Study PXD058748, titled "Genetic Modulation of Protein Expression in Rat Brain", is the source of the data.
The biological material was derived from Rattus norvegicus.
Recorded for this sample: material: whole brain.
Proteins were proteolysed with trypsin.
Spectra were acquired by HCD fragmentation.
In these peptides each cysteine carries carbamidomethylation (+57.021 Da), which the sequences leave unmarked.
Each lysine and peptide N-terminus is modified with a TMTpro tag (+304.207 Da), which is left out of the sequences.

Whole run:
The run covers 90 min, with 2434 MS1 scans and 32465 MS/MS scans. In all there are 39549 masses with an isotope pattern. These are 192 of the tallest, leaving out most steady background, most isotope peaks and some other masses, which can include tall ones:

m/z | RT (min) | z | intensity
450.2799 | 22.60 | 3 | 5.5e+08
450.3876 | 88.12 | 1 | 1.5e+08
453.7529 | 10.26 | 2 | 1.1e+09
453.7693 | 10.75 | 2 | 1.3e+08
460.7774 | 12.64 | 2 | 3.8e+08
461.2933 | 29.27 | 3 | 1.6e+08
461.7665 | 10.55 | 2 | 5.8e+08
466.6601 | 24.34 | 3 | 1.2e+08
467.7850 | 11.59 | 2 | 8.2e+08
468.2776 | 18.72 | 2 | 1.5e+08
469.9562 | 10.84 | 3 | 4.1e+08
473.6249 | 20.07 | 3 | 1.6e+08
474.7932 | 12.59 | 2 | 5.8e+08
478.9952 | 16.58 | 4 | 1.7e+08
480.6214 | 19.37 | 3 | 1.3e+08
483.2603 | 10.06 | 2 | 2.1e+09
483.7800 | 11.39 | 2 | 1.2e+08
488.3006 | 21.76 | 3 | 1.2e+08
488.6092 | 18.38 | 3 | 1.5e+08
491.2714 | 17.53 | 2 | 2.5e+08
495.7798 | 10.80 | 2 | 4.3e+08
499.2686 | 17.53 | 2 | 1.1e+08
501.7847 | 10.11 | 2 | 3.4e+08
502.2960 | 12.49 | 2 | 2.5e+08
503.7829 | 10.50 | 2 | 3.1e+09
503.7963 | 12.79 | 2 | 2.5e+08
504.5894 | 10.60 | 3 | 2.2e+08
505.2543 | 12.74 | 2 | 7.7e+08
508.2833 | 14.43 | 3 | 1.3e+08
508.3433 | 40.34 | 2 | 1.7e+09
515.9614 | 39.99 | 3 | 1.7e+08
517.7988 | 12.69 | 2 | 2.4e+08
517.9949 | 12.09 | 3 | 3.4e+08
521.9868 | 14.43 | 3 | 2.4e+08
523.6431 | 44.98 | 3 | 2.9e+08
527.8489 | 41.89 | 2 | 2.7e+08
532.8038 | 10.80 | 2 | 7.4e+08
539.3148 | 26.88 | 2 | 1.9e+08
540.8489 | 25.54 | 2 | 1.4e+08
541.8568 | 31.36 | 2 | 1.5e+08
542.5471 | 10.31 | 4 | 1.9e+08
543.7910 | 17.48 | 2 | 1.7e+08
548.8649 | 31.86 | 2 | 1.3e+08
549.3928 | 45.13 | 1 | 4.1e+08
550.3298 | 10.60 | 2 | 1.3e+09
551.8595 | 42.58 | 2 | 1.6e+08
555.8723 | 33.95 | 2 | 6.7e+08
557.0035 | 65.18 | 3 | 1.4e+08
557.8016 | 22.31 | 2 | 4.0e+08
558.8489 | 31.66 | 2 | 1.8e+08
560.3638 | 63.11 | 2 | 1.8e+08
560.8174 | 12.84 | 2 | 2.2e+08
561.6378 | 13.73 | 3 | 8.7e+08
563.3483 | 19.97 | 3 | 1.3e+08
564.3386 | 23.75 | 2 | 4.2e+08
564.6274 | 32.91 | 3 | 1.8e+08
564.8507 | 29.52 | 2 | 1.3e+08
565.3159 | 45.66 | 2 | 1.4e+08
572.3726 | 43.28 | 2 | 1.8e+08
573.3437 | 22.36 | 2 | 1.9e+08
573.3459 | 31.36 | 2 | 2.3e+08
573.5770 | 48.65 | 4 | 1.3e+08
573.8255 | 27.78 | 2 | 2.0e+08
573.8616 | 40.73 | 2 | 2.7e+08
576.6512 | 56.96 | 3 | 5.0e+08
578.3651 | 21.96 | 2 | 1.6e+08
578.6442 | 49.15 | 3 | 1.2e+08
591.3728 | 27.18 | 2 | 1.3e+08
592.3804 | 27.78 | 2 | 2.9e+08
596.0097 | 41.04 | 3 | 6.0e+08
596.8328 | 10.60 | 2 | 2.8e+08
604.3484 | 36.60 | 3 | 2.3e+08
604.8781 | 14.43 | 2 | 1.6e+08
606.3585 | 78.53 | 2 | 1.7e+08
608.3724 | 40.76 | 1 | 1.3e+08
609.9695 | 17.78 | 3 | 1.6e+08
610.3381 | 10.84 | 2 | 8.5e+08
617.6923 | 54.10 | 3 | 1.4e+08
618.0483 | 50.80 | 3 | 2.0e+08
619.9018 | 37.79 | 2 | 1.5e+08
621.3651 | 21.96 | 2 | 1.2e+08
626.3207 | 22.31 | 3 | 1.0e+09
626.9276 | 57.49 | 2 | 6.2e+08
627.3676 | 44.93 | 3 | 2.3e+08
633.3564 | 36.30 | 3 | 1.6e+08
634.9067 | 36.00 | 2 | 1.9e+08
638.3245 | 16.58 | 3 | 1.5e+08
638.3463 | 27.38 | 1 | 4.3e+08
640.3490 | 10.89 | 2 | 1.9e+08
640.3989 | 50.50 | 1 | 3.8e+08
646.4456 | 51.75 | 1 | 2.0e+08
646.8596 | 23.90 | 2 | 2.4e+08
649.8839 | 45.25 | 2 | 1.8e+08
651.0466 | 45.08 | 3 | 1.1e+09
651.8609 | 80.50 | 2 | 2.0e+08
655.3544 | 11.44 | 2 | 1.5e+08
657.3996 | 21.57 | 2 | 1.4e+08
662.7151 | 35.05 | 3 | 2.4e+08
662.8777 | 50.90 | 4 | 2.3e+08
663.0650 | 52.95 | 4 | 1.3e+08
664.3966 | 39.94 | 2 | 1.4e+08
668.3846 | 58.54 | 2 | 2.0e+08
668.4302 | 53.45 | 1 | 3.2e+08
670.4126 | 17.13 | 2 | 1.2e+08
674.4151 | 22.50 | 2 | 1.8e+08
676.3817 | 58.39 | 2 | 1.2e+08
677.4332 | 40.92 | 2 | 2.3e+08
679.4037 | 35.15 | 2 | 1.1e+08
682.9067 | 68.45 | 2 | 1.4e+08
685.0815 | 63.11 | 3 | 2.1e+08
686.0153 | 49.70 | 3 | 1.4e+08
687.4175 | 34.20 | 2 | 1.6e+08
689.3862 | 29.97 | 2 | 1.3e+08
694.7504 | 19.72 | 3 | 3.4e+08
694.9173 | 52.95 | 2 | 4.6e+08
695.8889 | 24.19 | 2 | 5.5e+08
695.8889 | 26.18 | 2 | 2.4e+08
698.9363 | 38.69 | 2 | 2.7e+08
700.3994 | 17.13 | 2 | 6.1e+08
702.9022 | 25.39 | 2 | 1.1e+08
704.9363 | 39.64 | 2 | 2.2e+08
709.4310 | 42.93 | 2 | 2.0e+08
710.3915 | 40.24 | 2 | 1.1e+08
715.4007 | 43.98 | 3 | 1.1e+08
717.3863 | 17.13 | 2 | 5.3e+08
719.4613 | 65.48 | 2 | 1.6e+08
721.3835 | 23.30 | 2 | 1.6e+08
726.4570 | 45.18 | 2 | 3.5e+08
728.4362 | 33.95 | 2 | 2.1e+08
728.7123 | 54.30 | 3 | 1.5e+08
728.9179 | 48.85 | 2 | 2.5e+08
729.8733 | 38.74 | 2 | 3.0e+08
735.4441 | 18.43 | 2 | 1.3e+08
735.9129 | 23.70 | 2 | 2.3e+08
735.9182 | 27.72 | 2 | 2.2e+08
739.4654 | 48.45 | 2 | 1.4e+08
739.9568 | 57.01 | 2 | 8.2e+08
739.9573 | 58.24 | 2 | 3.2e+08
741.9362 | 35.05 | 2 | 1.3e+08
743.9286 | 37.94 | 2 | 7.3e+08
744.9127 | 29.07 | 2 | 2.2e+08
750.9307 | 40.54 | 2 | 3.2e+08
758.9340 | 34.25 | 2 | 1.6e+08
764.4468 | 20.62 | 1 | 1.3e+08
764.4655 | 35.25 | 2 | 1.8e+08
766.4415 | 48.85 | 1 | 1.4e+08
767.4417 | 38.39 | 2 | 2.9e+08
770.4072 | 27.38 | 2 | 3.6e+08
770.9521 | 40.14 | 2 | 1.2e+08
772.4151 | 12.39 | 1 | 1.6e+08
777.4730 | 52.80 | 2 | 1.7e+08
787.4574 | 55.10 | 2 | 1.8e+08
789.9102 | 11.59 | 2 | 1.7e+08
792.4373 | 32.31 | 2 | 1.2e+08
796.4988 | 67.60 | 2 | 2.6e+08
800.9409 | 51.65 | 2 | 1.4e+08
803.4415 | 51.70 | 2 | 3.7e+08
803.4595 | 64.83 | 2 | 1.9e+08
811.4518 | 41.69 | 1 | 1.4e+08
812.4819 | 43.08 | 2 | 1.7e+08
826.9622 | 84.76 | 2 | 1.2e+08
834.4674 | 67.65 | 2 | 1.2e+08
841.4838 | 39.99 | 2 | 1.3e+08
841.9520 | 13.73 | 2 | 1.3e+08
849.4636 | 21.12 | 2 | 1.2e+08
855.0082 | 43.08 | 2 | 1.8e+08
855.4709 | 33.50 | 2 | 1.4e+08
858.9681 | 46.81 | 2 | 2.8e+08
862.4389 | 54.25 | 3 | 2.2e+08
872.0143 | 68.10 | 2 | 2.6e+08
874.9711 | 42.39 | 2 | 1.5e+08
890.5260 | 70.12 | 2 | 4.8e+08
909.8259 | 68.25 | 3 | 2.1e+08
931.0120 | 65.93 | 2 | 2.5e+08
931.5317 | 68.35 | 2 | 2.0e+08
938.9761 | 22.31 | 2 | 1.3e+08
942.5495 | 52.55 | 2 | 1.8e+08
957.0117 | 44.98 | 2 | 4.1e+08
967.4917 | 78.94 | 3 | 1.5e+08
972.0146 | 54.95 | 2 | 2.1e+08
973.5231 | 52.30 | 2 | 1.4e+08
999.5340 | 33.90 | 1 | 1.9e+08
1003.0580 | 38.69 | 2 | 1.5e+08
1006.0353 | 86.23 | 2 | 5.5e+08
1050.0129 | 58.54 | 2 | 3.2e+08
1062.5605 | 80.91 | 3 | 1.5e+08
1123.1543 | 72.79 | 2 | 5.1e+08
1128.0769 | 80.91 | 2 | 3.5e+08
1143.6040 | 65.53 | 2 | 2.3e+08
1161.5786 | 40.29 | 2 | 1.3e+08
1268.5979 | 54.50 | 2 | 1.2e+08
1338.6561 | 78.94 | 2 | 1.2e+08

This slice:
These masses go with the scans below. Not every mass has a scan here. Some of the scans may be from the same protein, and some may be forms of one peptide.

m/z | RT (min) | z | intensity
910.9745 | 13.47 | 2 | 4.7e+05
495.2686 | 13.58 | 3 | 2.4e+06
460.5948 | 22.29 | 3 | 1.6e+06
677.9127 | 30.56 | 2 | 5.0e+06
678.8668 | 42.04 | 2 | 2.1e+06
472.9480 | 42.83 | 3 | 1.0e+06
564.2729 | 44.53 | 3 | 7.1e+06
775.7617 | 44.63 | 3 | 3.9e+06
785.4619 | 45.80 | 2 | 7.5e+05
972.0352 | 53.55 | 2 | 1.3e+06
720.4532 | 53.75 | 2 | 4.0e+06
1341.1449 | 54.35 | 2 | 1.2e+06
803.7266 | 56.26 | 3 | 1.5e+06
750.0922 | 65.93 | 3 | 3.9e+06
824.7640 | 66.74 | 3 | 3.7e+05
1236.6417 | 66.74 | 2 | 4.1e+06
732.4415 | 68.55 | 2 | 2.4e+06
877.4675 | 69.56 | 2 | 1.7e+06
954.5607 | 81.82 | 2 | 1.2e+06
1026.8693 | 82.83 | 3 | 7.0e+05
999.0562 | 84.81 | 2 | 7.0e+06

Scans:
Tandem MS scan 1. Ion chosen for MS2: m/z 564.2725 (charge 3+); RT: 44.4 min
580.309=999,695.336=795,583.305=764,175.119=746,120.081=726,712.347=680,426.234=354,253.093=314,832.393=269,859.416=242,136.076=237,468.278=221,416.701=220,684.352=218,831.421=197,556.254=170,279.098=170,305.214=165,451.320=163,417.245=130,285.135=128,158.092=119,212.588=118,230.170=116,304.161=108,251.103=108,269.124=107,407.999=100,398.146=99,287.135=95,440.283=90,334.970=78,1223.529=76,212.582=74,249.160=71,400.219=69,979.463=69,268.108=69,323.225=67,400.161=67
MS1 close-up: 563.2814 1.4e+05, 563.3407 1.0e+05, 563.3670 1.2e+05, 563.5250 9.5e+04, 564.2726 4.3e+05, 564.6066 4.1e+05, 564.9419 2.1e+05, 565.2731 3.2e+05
Identified fragments: 175.119 -> y1 | 304.161 -> y2 | 417.245 -> y3 | 580.309 -> y4 | 695.336 -> y5 | 832.393 -> y6 | 416.701 -> y6^2 | 979.463 -> y7 | 1223.529 -> y9 | 468.278 -> b1 | 583.305 -> b2 | 712.347 -> b3 | 859.416 -> b4 | 556.254 -> b6^2 | 158.092 -> y1-NH3 | 287.135 -> y2-NH3 | 400.219 -> y3-NH3 | 440.283 -> a1 | 684.352 -> a3 | 831.421 -> a4 | 251.103 -> DY-CO internal | 253.093 -> HD internal | 279.098 -> DY internal | 285.135 -> FH internal | 400.161 -> FHD internal | 120.081 -> imm(F) | 136.076 -> imm(Y) | 305.214 -> tag ion
Top hit: YDEFHDYLER
Assignment confidence: 0.99

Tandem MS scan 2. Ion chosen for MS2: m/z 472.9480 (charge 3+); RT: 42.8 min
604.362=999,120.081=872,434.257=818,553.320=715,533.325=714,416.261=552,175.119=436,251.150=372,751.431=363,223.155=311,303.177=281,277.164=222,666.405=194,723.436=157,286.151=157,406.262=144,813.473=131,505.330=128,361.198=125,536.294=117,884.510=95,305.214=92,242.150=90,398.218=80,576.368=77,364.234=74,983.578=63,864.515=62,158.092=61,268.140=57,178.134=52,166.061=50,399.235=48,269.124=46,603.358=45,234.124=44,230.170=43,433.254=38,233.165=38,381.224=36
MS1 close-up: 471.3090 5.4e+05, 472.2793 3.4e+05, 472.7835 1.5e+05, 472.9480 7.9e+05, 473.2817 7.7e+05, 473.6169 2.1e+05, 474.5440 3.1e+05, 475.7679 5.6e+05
Identified fragments: 175.119 -> y1 | 303.177 -> y2 | 416.261 -> y3 | 553.320 -> y4 | 277.164 -> y4^2 | 666.405 -> y5 | 813.473 -> y6 | 884.510 -> y7 | 983.578 -> y8 | 434.257 -> b1 | 533.325 -> b2 | 604.362 -> b3 | 751.431 -> b4 | 864.515 -> b5 | 158.092 -> y1-NH3 | 286.151 -> y2-NH3 | 399.235 -> y3-NH3 | 536.294 -> y4-NH3 | 406.262 -> a1 | 505.330 -> a2 | 576.368 -> a3 | 723.436 -> a4 | 223.155 -> IH-CO internal | 242.150 -> IQ internal | 251.150 -> IH internal | 364.234 -> IHI internal | 398.218 -> FIH internal | 120.081 -> imm(F) | 305.214 -> tag ion
Top hit: EVAFIHIQR
Assignment confidence: 0.99

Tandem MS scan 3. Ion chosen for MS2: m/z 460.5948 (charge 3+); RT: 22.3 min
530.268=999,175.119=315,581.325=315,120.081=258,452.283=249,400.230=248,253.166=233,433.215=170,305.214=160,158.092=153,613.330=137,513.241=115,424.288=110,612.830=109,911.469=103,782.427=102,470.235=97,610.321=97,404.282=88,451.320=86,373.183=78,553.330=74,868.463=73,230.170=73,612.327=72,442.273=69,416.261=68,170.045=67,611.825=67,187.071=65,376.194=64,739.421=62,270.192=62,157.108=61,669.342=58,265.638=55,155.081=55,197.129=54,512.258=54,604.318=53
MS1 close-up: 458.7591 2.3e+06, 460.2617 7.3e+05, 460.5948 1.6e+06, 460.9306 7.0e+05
Identified fragments: 175.119 -> y1 | 376.194 -> y4 | 433.215 -> y5 | 530.268 -> y6 | 265.638 -> y6^2 | 400.230 -> y8^2 | 452.283 -> b1 | 581.325 -> b2 | 157.108 -> y1-H2O | 158.092 -> y1-NH3 | 512.258 -> y6-H2O | 513.241 -> y6-NH3 | 669.342 -> y7-NH3 | 782.427 -> y8-NH3 | 911.469 -> y9-NH3 | 424.288 -> a1 | 553.330 -> a2 | 155.081 -> PG internal | 270.192 -> LR internal | 120.081 -> imm(F) | 305.214 -> tag ion
Top hit: FELRPGSGGR
Assignment confidence: 0.95

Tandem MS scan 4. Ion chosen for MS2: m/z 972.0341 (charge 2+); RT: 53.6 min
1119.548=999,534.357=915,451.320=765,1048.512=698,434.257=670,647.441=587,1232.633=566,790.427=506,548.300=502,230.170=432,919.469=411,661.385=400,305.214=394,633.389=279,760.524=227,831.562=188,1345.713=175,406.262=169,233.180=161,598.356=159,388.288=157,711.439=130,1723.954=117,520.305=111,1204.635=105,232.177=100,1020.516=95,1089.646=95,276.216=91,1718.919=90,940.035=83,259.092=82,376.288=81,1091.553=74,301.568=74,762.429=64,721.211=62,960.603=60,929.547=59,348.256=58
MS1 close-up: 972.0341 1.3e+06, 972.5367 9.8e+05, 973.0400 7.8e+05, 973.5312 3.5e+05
Identified fragments: 451.320 -> y1 | 598.356 -> y2 | 711.439 -> y3 | 434.257 -> b1 | 548.300 -> b2 | 661.385 -> b3 | 790.427 -> b4 | 919.469 -> b5 | 1048.512 -> b6 | 1119.548 -> b7 | 1232.633 -> b8 | 1345.713 -> b9 | 534.357 -> y2-CH4SO | 647.441 -> y3-CH4SO | 760.524 -> y4-CH4SO | 831.562 -> y5-CH4SO | 960.603 -> y6-CH4SO | 1089.646 -> y7-CH4SO | 406.262 -> a1 | 520.305 -> a2 | 633.389 -> a3 | 762.429 -> a4 | 1020.516 -> a6 | 1091.553 -> a7 | 1204.635 -> a8 | 940.035 -> prec-CH4SO^2 | 259.092 -> EE internal | 305.214 -> tag ion
Top hit: ENLEEEAIIM(+15.99)K
Assignment confidence: 0.99

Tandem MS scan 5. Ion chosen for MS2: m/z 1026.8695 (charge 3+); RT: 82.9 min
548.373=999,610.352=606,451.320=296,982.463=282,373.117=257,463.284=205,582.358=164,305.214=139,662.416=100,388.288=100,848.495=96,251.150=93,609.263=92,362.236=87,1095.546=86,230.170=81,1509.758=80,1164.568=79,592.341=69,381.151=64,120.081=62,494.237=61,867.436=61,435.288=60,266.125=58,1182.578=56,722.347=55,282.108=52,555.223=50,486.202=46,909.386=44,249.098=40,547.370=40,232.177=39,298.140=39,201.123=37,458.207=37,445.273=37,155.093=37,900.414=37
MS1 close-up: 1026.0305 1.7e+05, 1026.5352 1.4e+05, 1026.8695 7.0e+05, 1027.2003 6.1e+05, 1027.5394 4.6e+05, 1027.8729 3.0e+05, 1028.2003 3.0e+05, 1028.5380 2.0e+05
Identified fragments: 451.320 -> y1 | 548.373 -> y2 | 662.416 -> y3 | 848.495 -> y4 | 362.236 -> b1 | 463.284 -> b2 | 610.352 -> b3 | 867.436 -> b5 | 982.463 -> b6 | 1095.546 -> b7 | 1182.578 -> b8 | 1509.758 -> b11 | 445.273 -> b2-H2O | 592.341 -> b3-H2O | 1164.568 -> b8-H2O | 435.288 -> a2 | 582.358 -> a3 | 201.123 -> IS internal | 251.150 -> IH internal | 266.125 -> HQ internal | 373.117 -> PCD internal | 381.151 -> HQD internal | 486.202 -> PCDI internal | 494.237 -> DIHQ internal | 120.081 -> imm(F) | 305.214 -> tag ion
Top hit: GTFPCDISVLDIHQDLDWNPK
Assignment confidence: 0.99

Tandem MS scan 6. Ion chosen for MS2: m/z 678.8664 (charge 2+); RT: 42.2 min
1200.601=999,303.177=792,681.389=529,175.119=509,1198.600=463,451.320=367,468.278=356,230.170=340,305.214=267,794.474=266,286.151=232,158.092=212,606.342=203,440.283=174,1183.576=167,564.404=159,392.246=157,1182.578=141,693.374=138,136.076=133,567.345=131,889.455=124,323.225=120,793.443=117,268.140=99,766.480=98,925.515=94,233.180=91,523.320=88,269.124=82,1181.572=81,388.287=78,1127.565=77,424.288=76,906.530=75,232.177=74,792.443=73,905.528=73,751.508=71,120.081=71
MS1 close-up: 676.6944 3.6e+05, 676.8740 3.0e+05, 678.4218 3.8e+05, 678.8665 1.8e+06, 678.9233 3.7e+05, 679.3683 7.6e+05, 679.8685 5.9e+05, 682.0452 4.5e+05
Identified fragments: 175.119 -> y1 | 303.177 -> y2 | 889.455 -> y7 | 468.278 -> b1 | 567.345 -> b2 | 681.389 -> b3 | 794.474 -> b4 | 925.515 -> b5 | 158.092 -> y1-NH3 | 286.151 -> y2-NH3 | 440.283 -> a1 | 766.480 -> a4 | 136.076 -> imm(Y) | 305.214 -> tag ion
Top hit: YVNLMEQR
Assignment confidence: 0.99

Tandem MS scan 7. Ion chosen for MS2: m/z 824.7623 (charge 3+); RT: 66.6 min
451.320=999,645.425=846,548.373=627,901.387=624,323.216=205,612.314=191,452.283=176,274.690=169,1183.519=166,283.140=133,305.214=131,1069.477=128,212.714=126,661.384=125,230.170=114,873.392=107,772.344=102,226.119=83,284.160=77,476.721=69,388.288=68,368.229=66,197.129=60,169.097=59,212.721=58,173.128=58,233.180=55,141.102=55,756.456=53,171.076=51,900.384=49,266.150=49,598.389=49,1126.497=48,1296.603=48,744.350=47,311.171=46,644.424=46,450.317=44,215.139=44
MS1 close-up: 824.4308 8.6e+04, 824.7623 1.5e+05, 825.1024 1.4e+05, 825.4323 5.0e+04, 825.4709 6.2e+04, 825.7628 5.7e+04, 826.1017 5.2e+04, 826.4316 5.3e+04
Identified fragments: 451.320 -> y1 | 548.373 -> y2 | 274.690 -> y2^2 | 645.425 -> y3 | 323.216 -> y3^2 | 452.283 -> b1 | 612.314 -> b2 | 772.344 -> b3 | 901.387 -> b4 | 1069.477 -> b6 | 1126.497 -> b7 | 1183.519 -> b8 | 1296.603 -> b9 | 756.456 -> y4-H2O | 744.350 -> a3 | 873.392 -> a4 | 141.102 -> PA-CO internal | 169.097 -> PA internal | 197.129 -> LT-H2O internal | 215.139 -> LT internal | 226.119 -> PAG internal | 283.140 -> PAGG internal | 305.214 -> tag ion
Top hit: FCCEPAGGLTSLTEPPK
Assignment confidence: 0.99

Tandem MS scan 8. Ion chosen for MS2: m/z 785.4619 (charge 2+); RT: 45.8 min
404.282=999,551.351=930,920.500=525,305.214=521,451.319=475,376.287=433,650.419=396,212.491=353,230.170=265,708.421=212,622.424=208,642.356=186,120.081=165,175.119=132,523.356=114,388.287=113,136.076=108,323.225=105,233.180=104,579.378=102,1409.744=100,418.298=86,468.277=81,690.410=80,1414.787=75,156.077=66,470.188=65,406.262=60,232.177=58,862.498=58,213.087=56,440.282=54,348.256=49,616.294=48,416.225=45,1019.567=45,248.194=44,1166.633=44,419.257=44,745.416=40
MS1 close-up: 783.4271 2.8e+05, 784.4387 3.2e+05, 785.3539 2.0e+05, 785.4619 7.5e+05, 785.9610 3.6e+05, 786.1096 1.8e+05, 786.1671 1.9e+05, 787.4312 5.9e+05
Identified fragments: 451.319 -> y1 | 579.378 -> y2 | 708.421 -> y3 | 920.500 -> y5 | 1019.567 -> y6 | 1166.633 -> y7 | 404.282 -> b1 | 551.351 -> b2 | 650.419 -> b3 | 862.498 -> b5 | 690.410 -> y3-H2O | 376.287 -> a1 | 523.356 -> a2 | 622.424 -> a3 | 213.087 -> PD internal | 470.188 -> PDEQ internal | 120.081 -> imm(F) | 305.214 -> tag ion
Top hit: VFVPDEQK
Assignment confidence: 0.99

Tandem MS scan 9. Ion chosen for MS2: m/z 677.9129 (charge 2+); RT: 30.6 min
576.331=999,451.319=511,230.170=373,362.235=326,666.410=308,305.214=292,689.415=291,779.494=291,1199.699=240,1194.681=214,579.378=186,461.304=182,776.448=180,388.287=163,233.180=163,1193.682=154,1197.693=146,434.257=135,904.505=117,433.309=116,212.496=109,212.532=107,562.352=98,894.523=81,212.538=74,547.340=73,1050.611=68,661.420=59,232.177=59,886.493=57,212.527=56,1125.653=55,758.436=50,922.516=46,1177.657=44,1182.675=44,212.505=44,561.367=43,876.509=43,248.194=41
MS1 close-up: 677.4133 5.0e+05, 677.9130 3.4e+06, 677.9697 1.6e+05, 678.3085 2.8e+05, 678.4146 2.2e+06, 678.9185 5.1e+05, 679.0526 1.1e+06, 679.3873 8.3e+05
Identified fragments: 451.319 -> y1 | 579.378 -> y2 | 666.410 -> y3 | 779.494 -> y4 | 894.523 -> y5 | 362.235 -> b1 | 461.304 -> b2 | 576.331 -> b3 | 689.415 -> b4 | 776.448 -> b5 | 904.505 -> b6 | 561.367 -> y2-H2O | 562.352 -> y2-NH3 | 876.509 -> y5-H2O | 758.436 -> b5-H2O | 886.493 -> b6-H2O | 433.309 -> a2 | 661.420 -> a4 | 305.214 -> tag ion
Top hit: GVDLSQK
Assignment confidence: 0.99

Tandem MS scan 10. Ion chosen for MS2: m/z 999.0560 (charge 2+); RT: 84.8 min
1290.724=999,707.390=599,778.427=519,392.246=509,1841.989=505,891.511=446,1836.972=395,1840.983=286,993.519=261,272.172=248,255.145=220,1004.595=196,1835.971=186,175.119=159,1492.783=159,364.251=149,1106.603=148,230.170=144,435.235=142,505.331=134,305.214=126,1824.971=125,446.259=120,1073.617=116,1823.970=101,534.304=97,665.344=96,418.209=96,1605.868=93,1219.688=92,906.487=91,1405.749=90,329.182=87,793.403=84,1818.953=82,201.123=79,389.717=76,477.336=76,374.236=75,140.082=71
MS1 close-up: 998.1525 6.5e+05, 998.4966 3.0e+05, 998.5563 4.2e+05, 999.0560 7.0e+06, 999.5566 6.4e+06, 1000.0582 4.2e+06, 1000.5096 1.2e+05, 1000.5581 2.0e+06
Identified fragments: 175.119 -> y1 | 272.172 -> y2 | 435.235 -> y3 | 534.304 -> y4 | 665.344 -> y5 | 793.403 -> y6 | 906.487 -> y7 | 993.519 -> y8 | 1106.603 -> y9 | 1219.688 -> y10 | 1290.724 -> y11 | 1405.749 -> y12 | 1492.783 -> y13 | 1605.868 -> y14 | 392.246 -> b1 | 505.331 -> b2 | 707.390 -> b4 | 778.427 -> b5 | 891.511 -> b6 | 1004.595 -> b7 | 255.145 -> y2-NH3 | 418.209 -> y3-NH3 | 1073.617 -> b8-H2O | 364.251 -> a1 | 477.336 -> a2 | 201.123 -> LS internal | 329.182 -> SLQ internal | 305.214 -> tag ion
Top hit: SLSDALISLQMVYPR
Assignment confidence: 0.99

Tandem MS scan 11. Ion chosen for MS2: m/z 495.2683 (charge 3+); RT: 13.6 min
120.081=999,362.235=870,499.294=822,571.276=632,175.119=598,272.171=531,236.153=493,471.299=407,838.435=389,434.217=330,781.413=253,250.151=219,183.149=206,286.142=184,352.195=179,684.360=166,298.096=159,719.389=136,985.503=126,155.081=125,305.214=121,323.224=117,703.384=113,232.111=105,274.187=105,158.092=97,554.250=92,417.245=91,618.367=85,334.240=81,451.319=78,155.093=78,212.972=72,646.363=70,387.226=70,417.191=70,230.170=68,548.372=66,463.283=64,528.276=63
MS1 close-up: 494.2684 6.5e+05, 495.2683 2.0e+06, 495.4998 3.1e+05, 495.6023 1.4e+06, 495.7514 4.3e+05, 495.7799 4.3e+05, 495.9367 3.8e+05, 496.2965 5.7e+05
Identified fragments: 175.119 -> y1 | 274.187 -> y2 | 434.217 -> y3 | 571.276 -> y4 | 286.142 -> y4^2 | 684.360 -> y5 | 781.413 -> y6 | 838.435 -> y7 | 985.503 -> y8 | 362.235 -> b1 | 499.294 -> b2 | 250.151 -> b2^2 | 646.363 -> b3 | 703.384 -> b4 | 352.195 -> b4^2 | 158.092 -> y1-NH3 | 417.191 -> y3-NH3 | 554.250 -> y4-NH3 | 334.240 -> a1 | 471.299 -> a2 | 618.367 -> a3 | 155.081 -> GP internal | 298.096 -> HC internal | 120.081 -> imm(F) | 305.214 -> tag ion
Top hit: GHFGPIHCVR
Assignment confidence: 0.99

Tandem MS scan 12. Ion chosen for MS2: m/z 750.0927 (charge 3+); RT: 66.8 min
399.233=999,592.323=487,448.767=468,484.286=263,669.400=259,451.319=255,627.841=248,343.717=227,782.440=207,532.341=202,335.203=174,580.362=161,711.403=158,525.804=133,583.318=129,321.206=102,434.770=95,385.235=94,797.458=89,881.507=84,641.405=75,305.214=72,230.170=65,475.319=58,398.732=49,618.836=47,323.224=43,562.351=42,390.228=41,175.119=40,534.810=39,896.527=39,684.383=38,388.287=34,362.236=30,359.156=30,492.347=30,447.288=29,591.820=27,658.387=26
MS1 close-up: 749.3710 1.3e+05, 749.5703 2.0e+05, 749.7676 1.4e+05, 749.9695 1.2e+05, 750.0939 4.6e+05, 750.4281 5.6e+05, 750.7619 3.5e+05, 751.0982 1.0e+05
Identified fragments: 451.319 -> y1 | 580.362 -> y2 | 711.403 -> y3 | 782.440 -> y4 | 881.507 -> y5 | 362.236 -> b1 | 475.319 -> b2 | 532.341 -> b3 | 669.400 -> b4 | 335.203 -> b4^2 | 797.458 -> b5 | 399.233 -> b5^2 | 896.527 -> b6 | 448.767 -> b6^2 | 484.286 -> b7^2 | 534.810 -> b8^2 | 592.323 -> b9^2 | 627.841 -> b10^2 | 684.383 -> b11^2 | 562.351 -> y2-H2O | 390.228 -> b5-H2O^2 | 525.804 -> b8-H2O^2 | 583.318 -> b9-H2O^2 | 618.836 -> b10-H2O^2 | 641.405 -> a4 | 359.156 -> ATDA internal | 305.214 -> tag ion
Top hit: GLGHQVATDALVAMEK
Assignment confidence: 0.99

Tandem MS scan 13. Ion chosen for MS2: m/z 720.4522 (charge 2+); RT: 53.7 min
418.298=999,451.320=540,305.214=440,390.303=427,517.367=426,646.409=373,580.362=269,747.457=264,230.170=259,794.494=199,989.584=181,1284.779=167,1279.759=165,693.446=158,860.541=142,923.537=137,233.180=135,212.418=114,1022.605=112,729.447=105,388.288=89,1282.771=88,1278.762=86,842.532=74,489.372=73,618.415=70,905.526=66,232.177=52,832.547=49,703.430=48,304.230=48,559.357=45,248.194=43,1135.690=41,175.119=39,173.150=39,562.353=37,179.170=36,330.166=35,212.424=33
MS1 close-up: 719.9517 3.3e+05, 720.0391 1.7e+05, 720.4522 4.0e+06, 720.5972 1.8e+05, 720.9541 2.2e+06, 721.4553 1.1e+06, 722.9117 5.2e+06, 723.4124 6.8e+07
Identified fragments: 451.320 -> y1 | 580.362 -> y2 | 693.446 -> y3 | 794.494 -> y4 | 923.537 -> y5 | 1022.605 -> y6 | 418.298 -> b1 | 517.367 -> b2 | 646.409 -> b3 | 747.457 -> b4 | 860.541 -> b5 | 989.584 -> b6 | 562.353 -> y2-H2O | 905.526 -> y5-H2O | 729.447 -> b4-H2O | 842.532 -> b5-H2O | 390.303 -> a1 | 489.372 -> a2 | 618.415 -> a3 | 832.547 -> a5 | 330.166 -> VET internal | 305.214 -> tag ion
Top hit: LVETLEK
Assignment confidence: 0.99

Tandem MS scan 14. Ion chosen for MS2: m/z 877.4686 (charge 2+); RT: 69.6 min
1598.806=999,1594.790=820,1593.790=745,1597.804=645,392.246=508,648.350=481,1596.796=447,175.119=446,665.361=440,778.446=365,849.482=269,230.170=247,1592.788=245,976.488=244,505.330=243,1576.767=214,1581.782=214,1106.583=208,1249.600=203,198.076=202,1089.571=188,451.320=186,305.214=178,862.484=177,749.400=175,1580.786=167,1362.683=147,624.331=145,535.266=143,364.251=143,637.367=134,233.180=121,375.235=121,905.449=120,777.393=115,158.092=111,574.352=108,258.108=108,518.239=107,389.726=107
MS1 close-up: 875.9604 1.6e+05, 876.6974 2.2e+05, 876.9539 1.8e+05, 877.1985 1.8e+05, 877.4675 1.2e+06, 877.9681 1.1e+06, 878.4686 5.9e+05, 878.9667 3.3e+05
Identified fragments: 175.119 -> y1 | 375.235 -> y3 | 535.266 -> y4 | 648.350 -> y5 | 777.393 -> y6 | 905.449 -> y7 | 976.488 -> y8 | 1089.571 -> y9 | 1249.600 -> y10 | 1362.683 -> y11 | 392.246 -> b1 | 505.330 -> b2 | 665.361 -> b3 | 778.446 -> b4 | 849.482 -> b5 | 1106.583 -> b7 | 158.092 -> y1-NH3 | 518.239 -> y4-NH3 | 364.251 -> a1 | 637.367 -> a3 | 258.108 -> QE internal | 305.214 -> tag ion
Top hit: SLCLAQEICSLR
Assignment confidence: 0.99

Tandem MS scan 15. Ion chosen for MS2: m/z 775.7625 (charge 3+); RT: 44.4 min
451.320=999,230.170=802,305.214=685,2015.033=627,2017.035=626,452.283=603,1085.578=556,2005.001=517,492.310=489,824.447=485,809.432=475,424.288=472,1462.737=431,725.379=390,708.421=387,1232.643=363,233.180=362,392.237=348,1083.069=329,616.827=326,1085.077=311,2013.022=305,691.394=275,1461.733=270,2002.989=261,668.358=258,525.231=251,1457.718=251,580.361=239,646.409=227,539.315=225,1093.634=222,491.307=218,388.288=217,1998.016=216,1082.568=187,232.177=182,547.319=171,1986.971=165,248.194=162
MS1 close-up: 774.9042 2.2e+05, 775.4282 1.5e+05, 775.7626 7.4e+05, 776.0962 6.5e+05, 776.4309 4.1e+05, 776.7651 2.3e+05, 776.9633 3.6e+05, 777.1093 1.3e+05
Identified fragments: 451.320 -> y1 | 580.361 -> y2 | 708.421 -> y3 | 1232.643 -> y8 | 616.827 -> y8^2 | 452.283 -> b1 | 539.315 -> b2 | 668.358 -> b3 | 725.379 -> b4 | 824.447 -> b5 | 1093.634 -> b7 | 547.319 -> b7^2 | 809.432 -> b12^2 | 691.394 -> y3-NH3 | 424.288 -> a1 | 525.231 -> PPSQD internal | 305.214 -> tag ion
Top hit: FSEGVLRPPSQDQEK
Assignment confidence: 0.99

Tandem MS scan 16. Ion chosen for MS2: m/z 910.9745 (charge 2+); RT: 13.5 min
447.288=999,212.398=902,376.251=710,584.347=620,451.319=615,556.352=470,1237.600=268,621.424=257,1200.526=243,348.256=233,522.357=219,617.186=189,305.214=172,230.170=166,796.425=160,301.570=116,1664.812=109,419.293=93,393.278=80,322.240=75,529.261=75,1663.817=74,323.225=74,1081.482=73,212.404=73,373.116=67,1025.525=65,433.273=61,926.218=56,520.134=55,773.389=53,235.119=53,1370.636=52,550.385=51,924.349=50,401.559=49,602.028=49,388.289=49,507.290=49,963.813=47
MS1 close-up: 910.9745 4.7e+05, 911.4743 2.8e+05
Identified fragments: 451.319 -> y1 | 522.357 -> y2 | 621.424 -> y3 | 1025.525 -> y6 | 1237.600 -> y8 | 376.251 -> b1 | 447.288 -> b2 | 584.347 -> b3 | 796.425 -> b5 | 1200.526 -> b8 | 1370.636 -> b10 | 348.256 -> a1 | 419.293 -> a2 | 556.352 -> a3 | 235.119 -> HP internal | 373.116 -> PDC internal | 520.134 -> DCED internal | 617.186 -> PDCED internal | 305.214 -> tag ion
Top hit: AAHPDCEDVAK
Assignment confidence: 0.99

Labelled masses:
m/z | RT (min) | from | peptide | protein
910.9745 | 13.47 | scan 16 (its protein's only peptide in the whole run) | AAHPDCEDVAK | Armc6 (rests on one peptide)
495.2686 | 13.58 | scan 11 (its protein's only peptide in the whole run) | GHFGPIHCVR | Strap (rests on one peptide)
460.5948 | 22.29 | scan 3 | FELRPGSGGR | Oplah
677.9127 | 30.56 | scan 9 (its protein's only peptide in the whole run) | GVDLSQK | Rab24 (rests on one peptide)
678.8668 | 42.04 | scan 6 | YVNLMEQR | Plcb1
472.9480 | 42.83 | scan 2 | EVAFIHIQR | Ajm1
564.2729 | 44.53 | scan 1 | YDEFHDYLER | Usp47
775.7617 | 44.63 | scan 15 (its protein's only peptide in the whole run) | FSEGVLRPPSQDQEK | Tnks1bp1 (rests on one peptide)
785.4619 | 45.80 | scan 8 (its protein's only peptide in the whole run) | VFVPDEQK | Tef (rests on one peptide)
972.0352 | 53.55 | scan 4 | ENLEEEAIIM(+15.99)K | Yjefn3
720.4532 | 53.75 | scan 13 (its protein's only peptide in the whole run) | LVETLEK | Map3k5 (rests on one peptide)
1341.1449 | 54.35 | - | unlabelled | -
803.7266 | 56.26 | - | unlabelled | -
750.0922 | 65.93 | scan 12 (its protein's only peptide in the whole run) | GLGHQVATDALVAMEK | Rtcb (rests on one peptide)
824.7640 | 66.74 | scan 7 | FCCEPAGGLTSLTEPPK | Ndufv2
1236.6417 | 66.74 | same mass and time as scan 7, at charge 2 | FCCEPAGGLTSLTEPPK | Ndufv2
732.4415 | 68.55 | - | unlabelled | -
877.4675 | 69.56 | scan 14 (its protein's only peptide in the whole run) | SLCLAQEICSLR | Acsf3 (rests on one peptide)
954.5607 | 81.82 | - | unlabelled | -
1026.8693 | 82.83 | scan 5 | GTFPCDISVLDIHQDLDWNPK | Usp47
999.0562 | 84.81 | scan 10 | SLSDALISLQMVYPR | Nckap1

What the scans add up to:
- Scans 1 and 5: 2 peptides of Ubiquitin carboxyl-terminal hydrolase 47 (Usp47, A0A8I6A571). These scans cover residues 681-690 and 1297-1317 of its 1395 residues.